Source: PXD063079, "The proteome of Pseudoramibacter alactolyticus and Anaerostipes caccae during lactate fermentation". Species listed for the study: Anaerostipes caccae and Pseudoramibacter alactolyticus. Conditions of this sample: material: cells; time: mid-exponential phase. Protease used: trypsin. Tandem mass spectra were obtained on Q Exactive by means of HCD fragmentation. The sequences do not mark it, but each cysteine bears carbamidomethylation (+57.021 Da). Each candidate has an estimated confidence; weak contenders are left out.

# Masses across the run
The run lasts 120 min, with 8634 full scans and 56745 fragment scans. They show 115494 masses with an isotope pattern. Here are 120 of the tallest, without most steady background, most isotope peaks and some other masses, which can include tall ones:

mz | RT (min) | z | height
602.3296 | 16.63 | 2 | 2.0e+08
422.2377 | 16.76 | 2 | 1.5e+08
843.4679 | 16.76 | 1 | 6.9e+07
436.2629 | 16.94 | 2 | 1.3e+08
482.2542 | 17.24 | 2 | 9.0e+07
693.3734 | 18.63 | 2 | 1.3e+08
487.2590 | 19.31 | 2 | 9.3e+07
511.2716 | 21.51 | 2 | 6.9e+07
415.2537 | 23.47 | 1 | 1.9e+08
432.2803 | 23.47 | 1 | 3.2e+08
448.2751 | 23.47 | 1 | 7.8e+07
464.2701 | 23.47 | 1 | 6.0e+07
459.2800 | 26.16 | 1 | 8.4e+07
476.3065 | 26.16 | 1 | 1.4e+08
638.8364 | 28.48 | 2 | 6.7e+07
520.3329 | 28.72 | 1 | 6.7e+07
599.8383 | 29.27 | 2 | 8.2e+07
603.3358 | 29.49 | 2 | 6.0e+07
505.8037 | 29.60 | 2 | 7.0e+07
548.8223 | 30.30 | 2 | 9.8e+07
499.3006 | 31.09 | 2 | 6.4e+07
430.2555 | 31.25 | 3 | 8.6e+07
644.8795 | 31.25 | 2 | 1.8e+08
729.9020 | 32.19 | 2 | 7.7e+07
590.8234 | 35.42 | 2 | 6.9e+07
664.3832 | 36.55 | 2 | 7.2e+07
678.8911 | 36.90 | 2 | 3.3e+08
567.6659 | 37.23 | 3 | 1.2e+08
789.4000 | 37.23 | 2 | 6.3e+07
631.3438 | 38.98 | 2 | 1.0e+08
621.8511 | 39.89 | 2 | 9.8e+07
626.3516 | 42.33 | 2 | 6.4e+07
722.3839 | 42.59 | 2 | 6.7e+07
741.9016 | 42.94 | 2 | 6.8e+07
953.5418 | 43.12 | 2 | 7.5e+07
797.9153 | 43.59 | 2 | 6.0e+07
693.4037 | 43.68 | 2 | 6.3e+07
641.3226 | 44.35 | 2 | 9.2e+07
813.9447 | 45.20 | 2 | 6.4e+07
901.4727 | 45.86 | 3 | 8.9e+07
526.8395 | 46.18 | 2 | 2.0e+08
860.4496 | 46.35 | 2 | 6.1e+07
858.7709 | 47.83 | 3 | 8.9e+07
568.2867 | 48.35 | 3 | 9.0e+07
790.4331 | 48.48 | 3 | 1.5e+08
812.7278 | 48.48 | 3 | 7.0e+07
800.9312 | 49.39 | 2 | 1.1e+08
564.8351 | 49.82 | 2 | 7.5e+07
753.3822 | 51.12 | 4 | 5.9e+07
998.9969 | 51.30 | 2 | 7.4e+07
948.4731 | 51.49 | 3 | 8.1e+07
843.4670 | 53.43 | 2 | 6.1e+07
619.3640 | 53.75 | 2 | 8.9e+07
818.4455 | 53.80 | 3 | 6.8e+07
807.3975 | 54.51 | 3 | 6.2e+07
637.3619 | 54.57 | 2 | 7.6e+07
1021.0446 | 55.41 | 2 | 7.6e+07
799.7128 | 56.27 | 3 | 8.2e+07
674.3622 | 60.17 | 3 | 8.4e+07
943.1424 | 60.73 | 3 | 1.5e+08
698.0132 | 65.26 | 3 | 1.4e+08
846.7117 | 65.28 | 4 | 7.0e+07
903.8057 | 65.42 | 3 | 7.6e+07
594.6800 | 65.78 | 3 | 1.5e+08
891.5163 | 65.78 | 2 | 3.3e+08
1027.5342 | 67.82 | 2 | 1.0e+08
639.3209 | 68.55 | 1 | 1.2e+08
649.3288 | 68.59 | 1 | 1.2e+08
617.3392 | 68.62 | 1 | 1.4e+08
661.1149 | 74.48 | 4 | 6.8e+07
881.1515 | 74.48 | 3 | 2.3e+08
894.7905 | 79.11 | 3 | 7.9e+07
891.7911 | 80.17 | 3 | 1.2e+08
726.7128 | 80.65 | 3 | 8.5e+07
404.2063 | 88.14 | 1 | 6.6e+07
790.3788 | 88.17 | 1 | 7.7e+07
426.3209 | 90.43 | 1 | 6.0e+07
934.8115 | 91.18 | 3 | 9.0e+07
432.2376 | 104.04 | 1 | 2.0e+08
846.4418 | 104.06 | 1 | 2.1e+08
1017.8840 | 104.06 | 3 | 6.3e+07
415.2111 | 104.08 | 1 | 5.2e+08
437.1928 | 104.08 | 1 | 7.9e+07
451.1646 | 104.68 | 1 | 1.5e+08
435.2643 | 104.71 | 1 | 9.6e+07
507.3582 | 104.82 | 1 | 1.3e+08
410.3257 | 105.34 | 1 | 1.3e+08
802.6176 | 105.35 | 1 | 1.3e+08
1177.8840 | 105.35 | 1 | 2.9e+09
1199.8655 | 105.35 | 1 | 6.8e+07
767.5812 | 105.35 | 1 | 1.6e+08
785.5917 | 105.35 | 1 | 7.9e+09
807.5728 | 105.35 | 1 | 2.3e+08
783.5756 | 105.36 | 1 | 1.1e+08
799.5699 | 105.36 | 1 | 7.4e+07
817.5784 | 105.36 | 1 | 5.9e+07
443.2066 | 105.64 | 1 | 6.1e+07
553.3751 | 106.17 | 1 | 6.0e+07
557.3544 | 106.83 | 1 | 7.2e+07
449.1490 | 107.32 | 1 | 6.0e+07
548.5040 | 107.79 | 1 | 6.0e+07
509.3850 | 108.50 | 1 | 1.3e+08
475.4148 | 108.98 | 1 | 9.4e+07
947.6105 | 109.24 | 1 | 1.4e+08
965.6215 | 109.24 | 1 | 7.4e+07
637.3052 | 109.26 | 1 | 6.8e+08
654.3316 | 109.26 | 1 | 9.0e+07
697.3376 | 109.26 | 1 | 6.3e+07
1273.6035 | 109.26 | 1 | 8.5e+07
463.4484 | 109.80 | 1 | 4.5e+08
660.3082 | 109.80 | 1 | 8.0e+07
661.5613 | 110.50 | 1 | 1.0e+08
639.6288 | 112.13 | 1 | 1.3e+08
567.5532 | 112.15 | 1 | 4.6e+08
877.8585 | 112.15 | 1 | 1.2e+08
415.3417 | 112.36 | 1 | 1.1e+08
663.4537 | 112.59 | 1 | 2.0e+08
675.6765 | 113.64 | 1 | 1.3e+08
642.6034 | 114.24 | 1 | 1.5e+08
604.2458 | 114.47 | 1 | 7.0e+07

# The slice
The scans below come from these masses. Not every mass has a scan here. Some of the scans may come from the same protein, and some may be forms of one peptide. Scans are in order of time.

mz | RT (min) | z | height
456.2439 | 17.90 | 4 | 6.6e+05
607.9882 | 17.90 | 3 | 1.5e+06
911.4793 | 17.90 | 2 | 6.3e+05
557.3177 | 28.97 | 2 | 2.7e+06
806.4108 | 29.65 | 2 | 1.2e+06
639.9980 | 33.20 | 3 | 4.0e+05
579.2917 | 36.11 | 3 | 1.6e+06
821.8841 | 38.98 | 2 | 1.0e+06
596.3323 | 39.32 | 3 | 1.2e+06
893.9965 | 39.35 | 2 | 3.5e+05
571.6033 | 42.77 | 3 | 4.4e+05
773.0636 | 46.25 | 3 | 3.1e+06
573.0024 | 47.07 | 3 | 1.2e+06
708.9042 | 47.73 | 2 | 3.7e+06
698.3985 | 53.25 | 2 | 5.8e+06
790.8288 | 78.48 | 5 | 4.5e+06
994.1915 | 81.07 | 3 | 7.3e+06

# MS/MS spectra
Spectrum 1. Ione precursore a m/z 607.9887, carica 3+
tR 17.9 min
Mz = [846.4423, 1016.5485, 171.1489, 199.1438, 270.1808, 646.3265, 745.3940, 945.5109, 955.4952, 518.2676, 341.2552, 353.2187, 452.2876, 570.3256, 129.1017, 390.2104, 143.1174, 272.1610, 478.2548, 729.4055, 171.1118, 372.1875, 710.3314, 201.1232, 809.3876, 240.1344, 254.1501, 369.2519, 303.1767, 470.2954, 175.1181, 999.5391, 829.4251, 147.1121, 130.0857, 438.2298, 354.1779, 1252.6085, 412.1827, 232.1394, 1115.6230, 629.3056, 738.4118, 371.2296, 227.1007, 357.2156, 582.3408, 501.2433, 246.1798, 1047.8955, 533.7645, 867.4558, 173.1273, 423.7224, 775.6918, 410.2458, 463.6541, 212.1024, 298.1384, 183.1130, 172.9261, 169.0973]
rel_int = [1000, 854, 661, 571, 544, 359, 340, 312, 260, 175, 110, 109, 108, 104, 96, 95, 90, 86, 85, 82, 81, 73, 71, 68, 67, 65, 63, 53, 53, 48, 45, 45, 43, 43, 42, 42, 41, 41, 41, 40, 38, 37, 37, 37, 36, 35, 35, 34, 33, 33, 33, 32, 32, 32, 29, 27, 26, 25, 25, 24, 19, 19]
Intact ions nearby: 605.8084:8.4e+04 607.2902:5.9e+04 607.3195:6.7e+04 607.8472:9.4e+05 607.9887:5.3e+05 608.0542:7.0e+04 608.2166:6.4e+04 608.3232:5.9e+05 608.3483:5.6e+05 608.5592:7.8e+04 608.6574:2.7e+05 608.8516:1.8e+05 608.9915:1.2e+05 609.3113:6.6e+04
Best hit: VVEKNPAEPEFHQAVK (0.99)
From: Glutamate dehydrogenase (HMP0721_0785, E6MFM4)
Peak labels:
mz,ion
171.1489,a2+
199.1438,b2+
955.4952,y8+
570.3256,b5+
129.1017,y1-H2O+
478.2548,y8++
729.4055,y6+
372.1875,int(EKN)
829.4251,b15-H2O++
147.1121,y1+
130.0857,y1-NH3+
354.1779,int(EKN-H2O)
1252.6085,y11+
412.1827,int(NPAE)
738.4118,b7+
357.2156,int(VEK)
582.3408,y5+
246.1798,y2+
533.7645,y9-H2O++
867.4558,b8+
298.1384,int(PAE)

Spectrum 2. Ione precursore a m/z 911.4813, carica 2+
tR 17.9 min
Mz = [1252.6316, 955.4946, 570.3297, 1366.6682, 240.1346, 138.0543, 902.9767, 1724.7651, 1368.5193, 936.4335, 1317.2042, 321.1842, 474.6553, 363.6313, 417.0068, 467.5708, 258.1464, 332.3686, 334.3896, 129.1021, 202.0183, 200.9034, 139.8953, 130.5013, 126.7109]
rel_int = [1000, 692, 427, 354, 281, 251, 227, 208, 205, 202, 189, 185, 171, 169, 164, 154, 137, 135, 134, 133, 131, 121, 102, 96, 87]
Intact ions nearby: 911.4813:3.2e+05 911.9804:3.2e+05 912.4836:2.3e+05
The same neutral mass as scan 1, at another charge and at about the same time. Recurring here: scan 1's b5+, y8+ and y11+.
Best hit: VVEKNPAEPEFHQAVK (0.60) / anything else (0.40)
From: Glutamate dehydrogenase (HMP0721_0785, E6MFM4), if the peptide is right
Peak labels:
mz,ion
1252.6316,y11+
955.4946,y8+
570.3297,b5+
1366.6682,y12+
240.1346,int(EK-H2O)
902.9767,p-NH3++
258.1464,int(EK)
129.1021,y1-H2O+

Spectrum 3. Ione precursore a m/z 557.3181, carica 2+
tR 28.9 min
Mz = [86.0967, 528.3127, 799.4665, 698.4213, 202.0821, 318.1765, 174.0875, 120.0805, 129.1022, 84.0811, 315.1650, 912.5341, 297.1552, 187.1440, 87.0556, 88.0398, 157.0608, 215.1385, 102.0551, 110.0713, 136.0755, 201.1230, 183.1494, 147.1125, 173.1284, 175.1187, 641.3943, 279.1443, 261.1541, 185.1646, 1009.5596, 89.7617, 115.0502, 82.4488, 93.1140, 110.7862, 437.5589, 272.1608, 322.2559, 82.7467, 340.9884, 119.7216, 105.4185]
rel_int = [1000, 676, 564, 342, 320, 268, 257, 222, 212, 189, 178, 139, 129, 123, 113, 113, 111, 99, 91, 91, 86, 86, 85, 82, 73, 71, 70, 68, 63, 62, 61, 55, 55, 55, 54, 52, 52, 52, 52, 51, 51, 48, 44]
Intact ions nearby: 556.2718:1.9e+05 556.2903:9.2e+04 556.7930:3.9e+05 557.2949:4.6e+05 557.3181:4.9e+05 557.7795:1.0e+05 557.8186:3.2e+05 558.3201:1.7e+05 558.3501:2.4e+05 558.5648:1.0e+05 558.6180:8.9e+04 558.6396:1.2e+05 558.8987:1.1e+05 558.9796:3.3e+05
Best hit: NSLTGLPIGGGK (0.99)
From: Glutamate dehydrogenase (HMP0721_0785, E6MFM4)
Peak labels:
mz,ion
86.0967,immonium L/I
528.3127,y6+
799.4665,y9+
698.4213,y8+
202.0821,b2+
318.1765,y4+
174.0875,a2+
129.1022,y1-H2O+
84.0811,immonium K-NH3
315.1650,b3+
297.1552,b3-H2O+
187.1440,int(LT-CO)
87.0556,a1+
215.1385,int(LT)
201.1230,int(SL)
147.1125,y1+
173.1284,int(SL-CO)
641.3943,y7+
261.1541,y3+
115.0502,int(GG)
272.1608,int(LTG)

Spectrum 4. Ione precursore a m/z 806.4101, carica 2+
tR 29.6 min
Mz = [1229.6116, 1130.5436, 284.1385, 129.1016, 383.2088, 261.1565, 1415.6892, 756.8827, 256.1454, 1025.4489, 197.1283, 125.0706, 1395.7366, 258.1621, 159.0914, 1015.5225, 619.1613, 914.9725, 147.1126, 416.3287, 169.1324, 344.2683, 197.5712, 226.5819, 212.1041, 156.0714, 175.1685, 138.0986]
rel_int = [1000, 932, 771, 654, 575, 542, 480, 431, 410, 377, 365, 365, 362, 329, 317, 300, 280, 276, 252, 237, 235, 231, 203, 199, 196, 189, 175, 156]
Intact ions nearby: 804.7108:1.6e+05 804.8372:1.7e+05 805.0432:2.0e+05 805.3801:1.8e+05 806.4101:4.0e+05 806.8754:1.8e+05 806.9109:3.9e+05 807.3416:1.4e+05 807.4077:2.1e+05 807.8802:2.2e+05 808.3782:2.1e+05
Best hit: VPWVDDQGQVQVNK (0.99)
From: Glutamate dehydrogenase (HMP0721_0785, E6MFM4)
Peak labels:
mz,ion
1229.6116,y11+
1130.5436,y10+
284.1385,int(PW)
129.1016,y1-H2O+
383.2088,b3+
261.1565,y2+
1415.6892,y12+
756.8827,y13++
256.1454,int(PW-CO)
197.1283,b2+
159.0914,immonium W
1015.5225,y9+
147.1126,y1+
169.1324,a2+

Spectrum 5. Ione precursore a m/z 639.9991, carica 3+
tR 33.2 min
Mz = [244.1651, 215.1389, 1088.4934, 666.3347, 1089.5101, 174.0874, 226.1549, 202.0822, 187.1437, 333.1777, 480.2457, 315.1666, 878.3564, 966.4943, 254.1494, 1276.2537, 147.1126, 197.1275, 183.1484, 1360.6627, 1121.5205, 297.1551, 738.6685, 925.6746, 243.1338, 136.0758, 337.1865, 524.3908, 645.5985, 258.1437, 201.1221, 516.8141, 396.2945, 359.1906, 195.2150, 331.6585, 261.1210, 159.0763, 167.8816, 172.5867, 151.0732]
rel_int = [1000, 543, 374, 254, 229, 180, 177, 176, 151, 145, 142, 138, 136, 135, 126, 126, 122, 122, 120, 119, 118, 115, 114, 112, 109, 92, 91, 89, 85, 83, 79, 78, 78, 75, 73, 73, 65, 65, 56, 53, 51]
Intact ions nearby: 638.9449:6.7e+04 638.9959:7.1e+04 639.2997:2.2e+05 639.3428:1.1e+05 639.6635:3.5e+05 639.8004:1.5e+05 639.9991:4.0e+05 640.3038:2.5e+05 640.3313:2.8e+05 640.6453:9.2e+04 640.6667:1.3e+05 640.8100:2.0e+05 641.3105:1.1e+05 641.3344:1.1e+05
Best hit: NSLTGLPIGGGKGGSDFDPK via the M+1 peak (0.90)
From: Glutamate dehydrogenase (HMP0721_0785, E6MFM4)
Peak labels:
mz,ion
244.1651,y2+
666.3347,y14++
174.0874,a2+
226.1549,y2-H2O+
202.0822,b2+
315.1666,b3+
147.1126,y1+
1121.5205,y12+
297.1551,b3-H2O+
359.1906,y3+

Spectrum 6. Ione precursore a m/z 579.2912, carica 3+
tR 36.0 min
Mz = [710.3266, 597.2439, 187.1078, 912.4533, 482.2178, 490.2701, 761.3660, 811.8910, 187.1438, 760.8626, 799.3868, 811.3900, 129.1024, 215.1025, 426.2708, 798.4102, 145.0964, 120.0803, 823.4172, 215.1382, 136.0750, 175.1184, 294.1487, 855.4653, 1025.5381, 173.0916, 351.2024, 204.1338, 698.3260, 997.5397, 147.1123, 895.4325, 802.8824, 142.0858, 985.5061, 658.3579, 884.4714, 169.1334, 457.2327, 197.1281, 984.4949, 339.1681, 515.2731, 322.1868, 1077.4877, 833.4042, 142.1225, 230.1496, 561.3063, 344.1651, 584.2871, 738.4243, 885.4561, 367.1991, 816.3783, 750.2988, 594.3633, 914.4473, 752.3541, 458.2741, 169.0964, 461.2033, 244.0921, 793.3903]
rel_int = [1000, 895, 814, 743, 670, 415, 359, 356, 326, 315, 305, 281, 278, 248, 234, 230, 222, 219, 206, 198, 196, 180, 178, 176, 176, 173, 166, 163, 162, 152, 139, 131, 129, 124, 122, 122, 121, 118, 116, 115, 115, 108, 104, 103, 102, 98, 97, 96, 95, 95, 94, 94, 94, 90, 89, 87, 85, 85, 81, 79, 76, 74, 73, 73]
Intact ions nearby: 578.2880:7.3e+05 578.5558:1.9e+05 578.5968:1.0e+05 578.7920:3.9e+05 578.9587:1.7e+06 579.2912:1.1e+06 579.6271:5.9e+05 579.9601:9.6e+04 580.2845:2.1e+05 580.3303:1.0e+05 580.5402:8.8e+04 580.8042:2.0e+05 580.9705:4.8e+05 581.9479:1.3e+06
Best hit: LTSRPNENILDCFR via the M+1 peak (0.99)
From: Pyruvate formate-lyase-activating enzyme (pflA, E6MHQ7)
Peak labels:
mz,ion
710.3266,y5+
597.2439,y4+
912.4533,b8+
482.2178,y3+
761.3660,y12++ isotope
811.8910,y13++ isotope
187.1438,a2+
760.8626,y12++
811.3900,y13++
798.4102,b7+
120.0803,immonium F
823.4172,y6+
215.1382,b2+
175.1184,y1+
1025.5381,b9+
997.5397,a9+
895.4325,b8-NH3+
802.8824,y13-NH3++
197.1281,b2-H2O+
322.1868,y2+
561.3063,b10-NH3++
752.3541,y12-NH3++
458.2741,b4+
244.0921,int(NE)

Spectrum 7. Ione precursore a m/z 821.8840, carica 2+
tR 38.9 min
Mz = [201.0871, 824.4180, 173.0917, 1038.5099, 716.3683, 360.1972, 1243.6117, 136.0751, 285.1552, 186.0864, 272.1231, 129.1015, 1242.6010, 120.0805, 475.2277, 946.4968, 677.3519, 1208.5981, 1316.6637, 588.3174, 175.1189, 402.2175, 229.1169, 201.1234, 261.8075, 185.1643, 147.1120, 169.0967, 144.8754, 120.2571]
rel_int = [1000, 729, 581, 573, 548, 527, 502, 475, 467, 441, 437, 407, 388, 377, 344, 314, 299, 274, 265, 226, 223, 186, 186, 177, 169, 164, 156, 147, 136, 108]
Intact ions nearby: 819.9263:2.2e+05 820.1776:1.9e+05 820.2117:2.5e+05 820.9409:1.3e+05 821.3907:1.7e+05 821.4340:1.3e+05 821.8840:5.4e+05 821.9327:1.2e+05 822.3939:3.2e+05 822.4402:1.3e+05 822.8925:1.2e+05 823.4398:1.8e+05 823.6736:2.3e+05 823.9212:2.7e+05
Best hit: AEAEGFDVFTSAEAAK (0.90)
From: Ketol-acid reductoisomerase (NADP(+)) (ilvC, E6MDN0)
Peak labels:
mz,ion
201.0871,b2+
824.4180,y8+
173.0917,a2+
1038.5099,y10+
1243.6117,y12+ isotope
272.1231,b3+
129.1015,y1-H2O+
1242.6010,y12+
120.0805,immonium F
677.3519,y7+
201.1234,y2-NH3+
147.1120,y1+

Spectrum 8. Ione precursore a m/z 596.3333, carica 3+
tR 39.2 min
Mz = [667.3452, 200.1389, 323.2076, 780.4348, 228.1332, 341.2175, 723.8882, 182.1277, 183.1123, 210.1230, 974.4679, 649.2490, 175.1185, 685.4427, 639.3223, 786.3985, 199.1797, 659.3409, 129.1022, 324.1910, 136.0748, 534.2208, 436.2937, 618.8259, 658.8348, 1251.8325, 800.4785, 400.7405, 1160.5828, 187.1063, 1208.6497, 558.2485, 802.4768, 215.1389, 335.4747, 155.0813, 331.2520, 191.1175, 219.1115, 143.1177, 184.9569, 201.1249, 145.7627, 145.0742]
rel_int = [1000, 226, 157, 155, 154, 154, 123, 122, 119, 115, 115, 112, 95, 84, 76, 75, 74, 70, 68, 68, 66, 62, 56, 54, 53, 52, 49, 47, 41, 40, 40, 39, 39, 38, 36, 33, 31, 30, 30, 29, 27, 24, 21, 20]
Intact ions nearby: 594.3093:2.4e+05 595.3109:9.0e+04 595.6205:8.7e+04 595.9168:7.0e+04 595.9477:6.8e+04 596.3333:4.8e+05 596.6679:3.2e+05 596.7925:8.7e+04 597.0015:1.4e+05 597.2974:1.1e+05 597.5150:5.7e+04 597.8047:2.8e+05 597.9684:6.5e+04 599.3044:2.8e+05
Best hit: QVLIPGYTDDVAALRR (0.90)
From: Pyruvate formate-lyase-activating enzyme (pflA, E6MHQ7)
Peak labels:
mz,ion
667.3452,y12++
200.1389,a2+
323.2076,b3-H2O+
780.4348,y14++
228.1332,b2+
341.2175,b3+
723.8882,y13++
210.1230,b2-H2O+
649.2490,int(PGYTDD)
175.1185,y1+
685.4427,y6+
659.3409,y12-NH3++ isotope
324.1910,b3-NH3+
136.0748,immonium Y
534.2208,int(PGYTD)
436.2937,b4-H2O+
618.8259,y11++
658.8348,y12-NH3++
800.4785,y7+
400.7405,y7++
155.0813,int(PG)

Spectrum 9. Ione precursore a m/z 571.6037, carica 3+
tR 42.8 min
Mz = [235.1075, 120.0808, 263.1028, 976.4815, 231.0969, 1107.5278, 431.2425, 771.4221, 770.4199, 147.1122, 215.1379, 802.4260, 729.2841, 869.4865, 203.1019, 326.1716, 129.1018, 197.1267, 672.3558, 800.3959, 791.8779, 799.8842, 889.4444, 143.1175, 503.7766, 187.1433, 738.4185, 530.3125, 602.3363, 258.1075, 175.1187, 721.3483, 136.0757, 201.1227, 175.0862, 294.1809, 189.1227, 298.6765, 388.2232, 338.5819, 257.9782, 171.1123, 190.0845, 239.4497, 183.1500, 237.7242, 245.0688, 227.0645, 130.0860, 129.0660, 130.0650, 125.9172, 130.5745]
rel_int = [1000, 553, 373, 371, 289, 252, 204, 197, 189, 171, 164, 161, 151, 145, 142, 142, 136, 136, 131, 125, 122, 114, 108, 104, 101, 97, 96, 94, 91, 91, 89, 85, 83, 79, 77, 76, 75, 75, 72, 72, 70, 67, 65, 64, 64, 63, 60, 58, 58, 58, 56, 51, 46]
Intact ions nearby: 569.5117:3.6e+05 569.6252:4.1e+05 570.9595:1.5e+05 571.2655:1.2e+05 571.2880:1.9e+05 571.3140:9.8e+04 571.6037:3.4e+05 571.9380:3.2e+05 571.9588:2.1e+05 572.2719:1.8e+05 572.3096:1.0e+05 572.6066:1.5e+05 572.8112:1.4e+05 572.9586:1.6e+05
Best hit: DFLTEMSSGSQVHFK (0.99)
From: Ketol-acid reductoisomerase (NADP(+)) (ilvC, E6MDN0)
Peak labels:
mz,ion
235.1075,a2+
120.0808,immonium F
263.1028,b2+
976.4815,y9+
231.0969,int(TE)
1107.5278,y10+
431.2425,y3+
147.1122,y1+
215.1379,int(LT)
802.4260,y7+
203.1019,int(TE-CO)
129.1018,y1-H2O+
197.1267,int(LT-H2O)
889.4444,y8+
187.1433,int(LT-CO)
530.3125,y4+
294.1809,y2+
130.0860,y1-NH3+

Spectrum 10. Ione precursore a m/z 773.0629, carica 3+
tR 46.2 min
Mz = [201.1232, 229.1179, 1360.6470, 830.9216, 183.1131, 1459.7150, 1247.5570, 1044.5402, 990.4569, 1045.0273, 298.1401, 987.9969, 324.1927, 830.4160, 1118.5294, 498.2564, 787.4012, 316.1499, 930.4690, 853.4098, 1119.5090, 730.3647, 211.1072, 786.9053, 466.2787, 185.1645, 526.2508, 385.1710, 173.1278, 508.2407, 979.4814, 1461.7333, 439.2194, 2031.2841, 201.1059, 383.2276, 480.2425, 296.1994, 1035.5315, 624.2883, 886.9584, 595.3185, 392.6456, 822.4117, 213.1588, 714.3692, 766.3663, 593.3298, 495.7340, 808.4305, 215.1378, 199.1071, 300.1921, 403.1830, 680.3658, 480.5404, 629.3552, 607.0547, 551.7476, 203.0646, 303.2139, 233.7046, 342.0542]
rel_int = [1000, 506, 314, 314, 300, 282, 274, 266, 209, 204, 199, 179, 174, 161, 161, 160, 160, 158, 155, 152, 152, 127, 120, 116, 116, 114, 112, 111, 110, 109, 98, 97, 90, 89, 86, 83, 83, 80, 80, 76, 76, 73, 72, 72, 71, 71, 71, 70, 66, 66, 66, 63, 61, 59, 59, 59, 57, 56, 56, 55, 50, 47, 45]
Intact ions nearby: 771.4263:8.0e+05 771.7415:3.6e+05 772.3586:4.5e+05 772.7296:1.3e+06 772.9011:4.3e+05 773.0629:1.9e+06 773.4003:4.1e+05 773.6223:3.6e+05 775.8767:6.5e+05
Best hit: EVLDSLSIVIEQHEEEYRK via the M+1 peak (0.99)
From: Glutamate dehydrogenase (HMP0721_0785, E6MFM4)
Peak labels:
mz,ion
201.1232,a2+
229.1179,b2+
1360.6470,y10+
830.9216,y13++ isotope
1459.7150,y11+
1247.5570,y9+
1044.5402,y17++
990.4569,y7+
298.1401,int(LDS-H2O)
987.9969,y16++
324.1927,b3-H2O+
830.4160,y13++
1118.5294,y8+
787.4012,y12++ isotope
316.1499,int(LDS)
930.4690,y15++
853.4098,y6+
730.3647,y11++
211.1072,b2-H2O+
786.9053,y12++
466.2787,y3+
185.1645,int(VL-CO)
526.2508,b5-H2O+
979.4814,y16-NH3++
439.2194,b4-H2O+
1035.5315,y17-H2O++
624.2883,y9++
886.9584,y14++
595.3185,y4+
213.1588,int(VL)
495.7340,y7++
300.1921,int(SIV)
403.1830,int(DSLS)
203.0646,int(DS)
303.2139,y2+

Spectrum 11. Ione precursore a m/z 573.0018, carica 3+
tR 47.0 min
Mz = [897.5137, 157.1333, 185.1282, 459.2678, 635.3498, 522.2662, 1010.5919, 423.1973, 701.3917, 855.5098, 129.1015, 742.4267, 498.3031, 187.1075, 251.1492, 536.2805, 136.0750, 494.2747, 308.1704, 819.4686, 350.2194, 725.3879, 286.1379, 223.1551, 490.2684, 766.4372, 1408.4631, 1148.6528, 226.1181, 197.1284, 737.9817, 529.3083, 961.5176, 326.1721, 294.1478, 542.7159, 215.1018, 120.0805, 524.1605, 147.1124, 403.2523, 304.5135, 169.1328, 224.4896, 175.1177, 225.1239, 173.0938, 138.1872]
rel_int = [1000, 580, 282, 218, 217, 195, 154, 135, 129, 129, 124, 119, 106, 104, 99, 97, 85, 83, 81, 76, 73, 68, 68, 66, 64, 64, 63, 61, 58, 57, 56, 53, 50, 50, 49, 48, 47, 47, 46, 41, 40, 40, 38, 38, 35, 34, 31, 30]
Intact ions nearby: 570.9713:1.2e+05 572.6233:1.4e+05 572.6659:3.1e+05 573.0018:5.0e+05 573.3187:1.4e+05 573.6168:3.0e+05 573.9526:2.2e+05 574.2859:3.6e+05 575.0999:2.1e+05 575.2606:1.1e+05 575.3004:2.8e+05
Best hit: AIVDAVHIPVELGGGIR via the M+1 peak (0.90)
From: 1-(5-phosphoribosyl)-5-[(5-phosphoribosylamino)methylideneamino] imidazole-4-carboxamide isomerase (hisA, E6MGI8)
Peak labels:
mz,ion
897.5137,y9+
157.1333,a2+
185.1282,b2+
459.2678,y5+
1010.5919,y10+
423.1973,int(DAVH)
701.3917,y7+
187.1075,int(VD-CO)
251.1492,int(HI)
308.1704,int(AVH)
819.4686,b8+
350.2194,int(VHI)
286.1379,int(VDA)
223.1551,int(HI-CO)
766.4372,y15++
197.1284,int(PV)
326.1721,int(PVE)
215.1018,int(VD)
169.1328,int(PV-CO)
175.1177,y1+

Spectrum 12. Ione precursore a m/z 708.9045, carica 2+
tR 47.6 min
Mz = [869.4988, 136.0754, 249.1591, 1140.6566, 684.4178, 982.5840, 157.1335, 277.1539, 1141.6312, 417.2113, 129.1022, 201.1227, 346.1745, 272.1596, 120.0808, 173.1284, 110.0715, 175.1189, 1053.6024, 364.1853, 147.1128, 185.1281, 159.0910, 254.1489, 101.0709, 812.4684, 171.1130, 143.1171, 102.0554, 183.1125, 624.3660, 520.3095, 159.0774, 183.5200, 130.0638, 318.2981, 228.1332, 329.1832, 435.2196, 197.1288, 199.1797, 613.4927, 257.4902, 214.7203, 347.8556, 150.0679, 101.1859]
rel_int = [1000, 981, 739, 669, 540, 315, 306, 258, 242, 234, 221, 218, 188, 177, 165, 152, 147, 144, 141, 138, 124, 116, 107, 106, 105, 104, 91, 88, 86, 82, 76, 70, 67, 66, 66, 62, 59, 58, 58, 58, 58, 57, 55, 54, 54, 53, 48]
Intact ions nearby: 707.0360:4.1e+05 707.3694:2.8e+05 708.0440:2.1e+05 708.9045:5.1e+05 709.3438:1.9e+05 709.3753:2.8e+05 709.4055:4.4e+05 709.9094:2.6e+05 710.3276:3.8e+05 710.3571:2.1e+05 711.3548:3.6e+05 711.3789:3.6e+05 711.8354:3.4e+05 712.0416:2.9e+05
Best hit: YLSAIGQPIWIR (0.99)
From: Pyruvate formate-lyase-activating enzyme (pflA, E6MHQ7)
Peak labels:
mz,ion
869.4988,y7+
136.0754,immonium Y
249.1591,a2+
1140.6566,y10+
684.4178,y5+
982.5840,y8+
157.1335,int(AI-CO)
277.1539,b2+
417.2113,b4-H2O+
201.1227,int(LS)
346.1745,b3-H2O+
272.1596,int(LSA)
173.1284,int(LS-CO)
175.1189,y1+
1053.6024,y9+
364.1853,b3+
185.1281,int(AI)
159.0910,immonium W
254.1489,int(LSA-H2O)
101.0709,immonium Q
812.4684,y6+
171.1130,int(IG)
143.1171,int(IG-CO)
183.1125,int(LS-H2O)
159.0774,int(SA)
329.1832,int(SAIG)
435.2196,b4+

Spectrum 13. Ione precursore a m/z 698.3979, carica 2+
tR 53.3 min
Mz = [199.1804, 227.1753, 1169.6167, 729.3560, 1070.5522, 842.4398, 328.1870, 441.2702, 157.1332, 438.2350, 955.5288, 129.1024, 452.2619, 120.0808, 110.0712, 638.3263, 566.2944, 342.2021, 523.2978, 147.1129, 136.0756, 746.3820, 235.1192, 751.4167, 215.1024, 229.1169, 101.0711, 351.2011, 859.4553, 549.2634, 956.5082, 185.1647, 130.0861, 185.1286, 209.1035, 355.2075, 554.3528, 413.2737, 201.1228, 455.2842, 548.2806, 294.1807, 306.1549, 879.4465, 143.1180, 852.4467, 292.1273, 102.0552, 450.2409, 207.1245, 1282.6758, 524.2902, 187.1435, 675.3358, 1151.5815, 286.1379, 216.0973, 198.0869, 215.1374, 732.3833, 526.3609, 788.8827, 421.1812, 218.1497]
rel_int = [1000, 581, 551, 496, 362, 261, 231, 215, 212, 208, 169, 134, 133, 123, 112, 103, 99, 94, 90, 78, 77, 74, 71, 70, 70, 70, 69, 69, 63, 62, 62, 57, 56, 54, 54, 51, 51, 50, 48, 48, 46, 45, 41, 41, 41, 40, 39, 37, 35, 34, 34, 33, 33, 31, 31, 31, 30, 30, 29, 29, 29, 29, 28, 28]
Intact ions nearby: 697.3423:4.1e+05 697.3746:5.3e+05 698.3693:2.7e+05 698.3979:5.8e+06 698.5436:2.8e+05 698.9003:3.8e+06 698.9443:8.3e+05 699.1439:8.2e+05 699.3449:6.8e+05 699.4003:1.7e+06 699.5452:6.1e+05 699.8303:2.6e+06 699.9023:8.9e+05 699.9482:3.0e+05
Best hit: LIVDLIYQSGFK (0.99)
From: Ketol-acid reductoisomerase (NADP(+)) (ilvC, E6MDN0)
Peak labels:
mz,ion
199.1804,a2+
227.1753,b2+
1169.6167,y10+
729.3560,y6+
1070.5522,y9+
842.4398,y7+
328.1870,int(IVD)
441.2702,b4+
438.2350,y4+
955.5288,y8+
129.1024,y1-H2O+
120.0808,immonium F
566.2944,y5+
342.2021,int(DLI)
147.1129,y1+
136.0756,immonium Y
215.1024,int(VD)
229.1169,int(DL)
101.0711,immonium Q
351.2011,y3+
549.2634,y5-NH3+
130.0861,y1-NH3+
554.3528,b5+
413.2737,a4+
201.1228,int(DL-CO)
548.2806,y5-H2O+
294.1807,y2+
292.1273,int(YQ)
216.0973,int(QS)
198.0869,int(QS-H2O)
526.3609,a5+

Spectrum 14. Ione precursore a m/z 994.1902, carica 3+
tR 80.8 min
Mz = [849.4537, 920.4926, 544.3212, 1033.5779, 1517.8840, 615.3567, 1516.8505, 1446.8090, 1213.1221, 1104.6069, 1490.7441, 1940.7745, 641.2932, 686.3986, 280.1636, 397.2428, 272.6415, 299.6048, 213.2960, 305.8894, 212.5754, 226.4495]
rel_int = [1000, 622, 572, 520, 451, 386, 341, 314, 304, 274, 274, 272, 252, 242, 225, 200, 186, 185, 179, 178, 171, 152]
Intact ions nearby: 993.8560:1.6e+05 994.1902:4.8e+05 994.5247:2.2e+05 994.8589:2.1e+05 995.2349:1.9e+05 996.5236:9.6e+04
Best hit: GTPSLVAVEQDATGHALDLALAYAAGLGAAR via the M+1 peak (0.90)
From: Ketol-acid reductoisomerase (NADP(+)) (ilvC, E6MDN0)
Peak labels:
mz,ion
849.4537,y9+
920.4926,y10+
544.3212,y6+
1033.5779,y11+
615.3567,y7+
1516.8505,y16+
1213.1221,y25++
1104.6069,y12+
686.3986,y8+
397.2428,int(PSLV)

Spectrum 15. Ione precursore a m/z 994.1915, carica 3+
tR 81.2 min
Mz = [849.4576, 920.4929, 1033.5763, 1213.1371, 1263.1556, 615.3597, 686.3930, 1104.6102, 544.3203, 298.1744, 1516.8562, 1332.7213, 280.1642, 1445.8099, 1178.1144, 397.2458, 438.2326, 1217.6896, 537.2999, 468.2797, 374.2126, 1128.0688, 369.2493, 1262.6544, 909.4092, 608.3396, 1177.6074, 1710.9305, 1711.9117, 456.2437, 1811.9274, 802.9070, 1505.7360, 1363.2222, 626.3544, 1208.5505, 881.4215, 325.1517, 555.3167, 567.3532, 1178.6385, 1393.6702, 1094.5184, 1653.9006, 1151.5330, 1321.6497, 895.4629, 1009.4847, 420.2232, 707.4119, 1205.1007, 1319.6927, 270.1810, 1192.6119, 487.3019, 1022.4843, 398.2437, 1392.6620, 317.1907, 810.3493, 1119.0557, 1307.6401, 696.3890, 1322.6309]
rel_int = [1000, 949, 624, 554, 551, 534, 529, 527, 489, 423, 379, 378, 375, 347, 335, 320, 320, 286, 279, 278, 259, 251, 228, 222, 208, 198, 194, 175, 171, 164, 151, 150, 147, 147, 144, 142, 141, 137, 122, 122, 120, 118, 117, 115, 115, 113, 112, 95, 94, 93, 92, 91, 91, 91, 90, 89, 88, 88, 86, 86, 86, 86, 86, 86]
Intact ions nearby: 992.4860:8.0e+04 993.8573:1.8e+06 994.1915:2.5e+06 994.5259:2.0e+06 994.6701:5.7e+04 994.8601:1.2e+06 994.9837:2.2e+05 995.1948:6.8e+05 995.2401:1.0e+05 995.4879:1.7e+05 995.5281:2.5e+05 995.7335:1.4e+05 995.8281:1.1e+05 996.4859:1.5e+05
Best hit: GTPSLVAVEQDATGHALDLALAYAAGLGAAR via the M+1 peak (0.99)
From: Ketol-acid reductoisomerase (NADP(+)) (ilvC, E6MDN0)
Peak labels:
mz,ion
849.4576,y9+
920.4929,y10+
1033.5763,y11+
1213.1371,y25++
1263.1556,y26++ isotope
615.3597,y7+
686.3930,y8+
1104.6102,y12+
544.3203,y6+
298.1744,int(PSL)
1516.8562,y16+
1332.7213,y14+
280.1642,int(PSL-H2O)
1445.8099,y15+
1178.1144,y24++ isotope
397.2458,int(PSLV)
438.2326,b5-H2O+
1217.6896,y13+
537.2999,b6-H2O+
468.2797,int(PSLVA)
374.2126,y4+
1128.0688,y23++
369.2493,int(LALA)
1262.6544,y26++
608.3396,b7-H2O+
1177.6074,y24++
1710.9305,y18+
456.2437,b5+
626.3544,b7+
325.1517,b4-H2O+
555.3167,b6+
567.3532,int(PSLVAV)
1653.9006,y17+
707.4119,b8-H2O+
270.1810,int(VAV)
487.3019,y5+
317.1907,y3+
1119.0557,y23-H2O++

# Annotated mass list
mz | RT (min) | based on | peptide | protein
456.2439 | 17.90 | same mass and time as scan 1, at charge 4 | VVEKNPAEPEFHQAVK | Glutamate dehydrogenase (E6MFM4)
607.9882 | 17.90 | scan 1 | VVEKNPAEPEFHQAVK | Glutamate dehydrogenase (E6MFM4)
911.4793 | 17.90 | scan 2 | VVEKNPAEPEFHQAVK (uncertain) | Glutamate dehydrogenase (E6MFM4), if the peptide is right
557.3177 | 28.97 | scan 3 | NSLTGLPIGGGK | Glutamate dehydrogenase (E6MFM4)
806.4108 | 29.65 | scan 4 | VPWVDDQGQVQVNK | Glutamate dehydrogenase (E6MFM4)
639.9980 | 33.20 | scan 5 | NSLTGLPIGGGKGGSDFDPK via the M+1 peak | Glutamate dehydrogenase (E6MFM4)
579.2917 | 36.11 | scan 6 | LTSRPNENILDCFR via the M+1 peak | pflA
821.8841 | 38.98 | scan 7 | AEAEGFDVFTSAEAAK | ilvC
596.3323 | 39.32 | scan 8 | QVLIPGYTDDVAALRR | pflA
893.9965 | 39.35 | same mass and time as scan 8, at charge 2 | QVLIPGYTDDVAALRR | pflA
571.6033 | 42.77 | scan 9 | DFLTEMSSGSQVHFK | ilvC
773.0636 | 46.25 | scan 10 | EVLDSLSIVIEQHEEEYRK via the M+1 peak | Glutamate dehydrogenase (E6MFM4)
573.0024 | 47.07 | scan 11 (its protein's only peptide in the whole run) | AIVDAVHIPVELGGGIR via the M+1 peak | hisA (rests on one peptide)
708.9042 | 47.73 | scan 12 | YLSAIGQPIWIR | pflA
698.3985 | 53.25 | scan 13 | LIVDLIYQSGFK | ilvC
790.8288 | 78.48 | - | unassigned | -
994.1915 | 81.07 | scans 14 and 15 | GTPSLVAVEQDATGHALDLALAYAAGLGAAR via the M+1 peak | ilvC

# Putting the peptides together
- Scans 1, 3, 4, 5 and 10: 5 peptides of Glutamate dehydrogenase (HMP0721_0785, E6MFM4). These scans cover residues 11-45, 63-76 and 115-134 of its 444 residues. Scan 2 may belong here too.
- Scans 6, 8 and 12: 3 peptides of Pyruvate formate-lyase-activating enzyme (pflA, E6MHQ7). These scans cover residues 145-186 of its 246 residues.
- Scans 7, 9, 13, 14 and 15: 4 peptides of Ketol-acid reductoisomerase (NADP(+)) (ilvC, E6MDN0). These scans cover residues 61-76, 150-180, 238-249 and 294-308 of its 341 residues.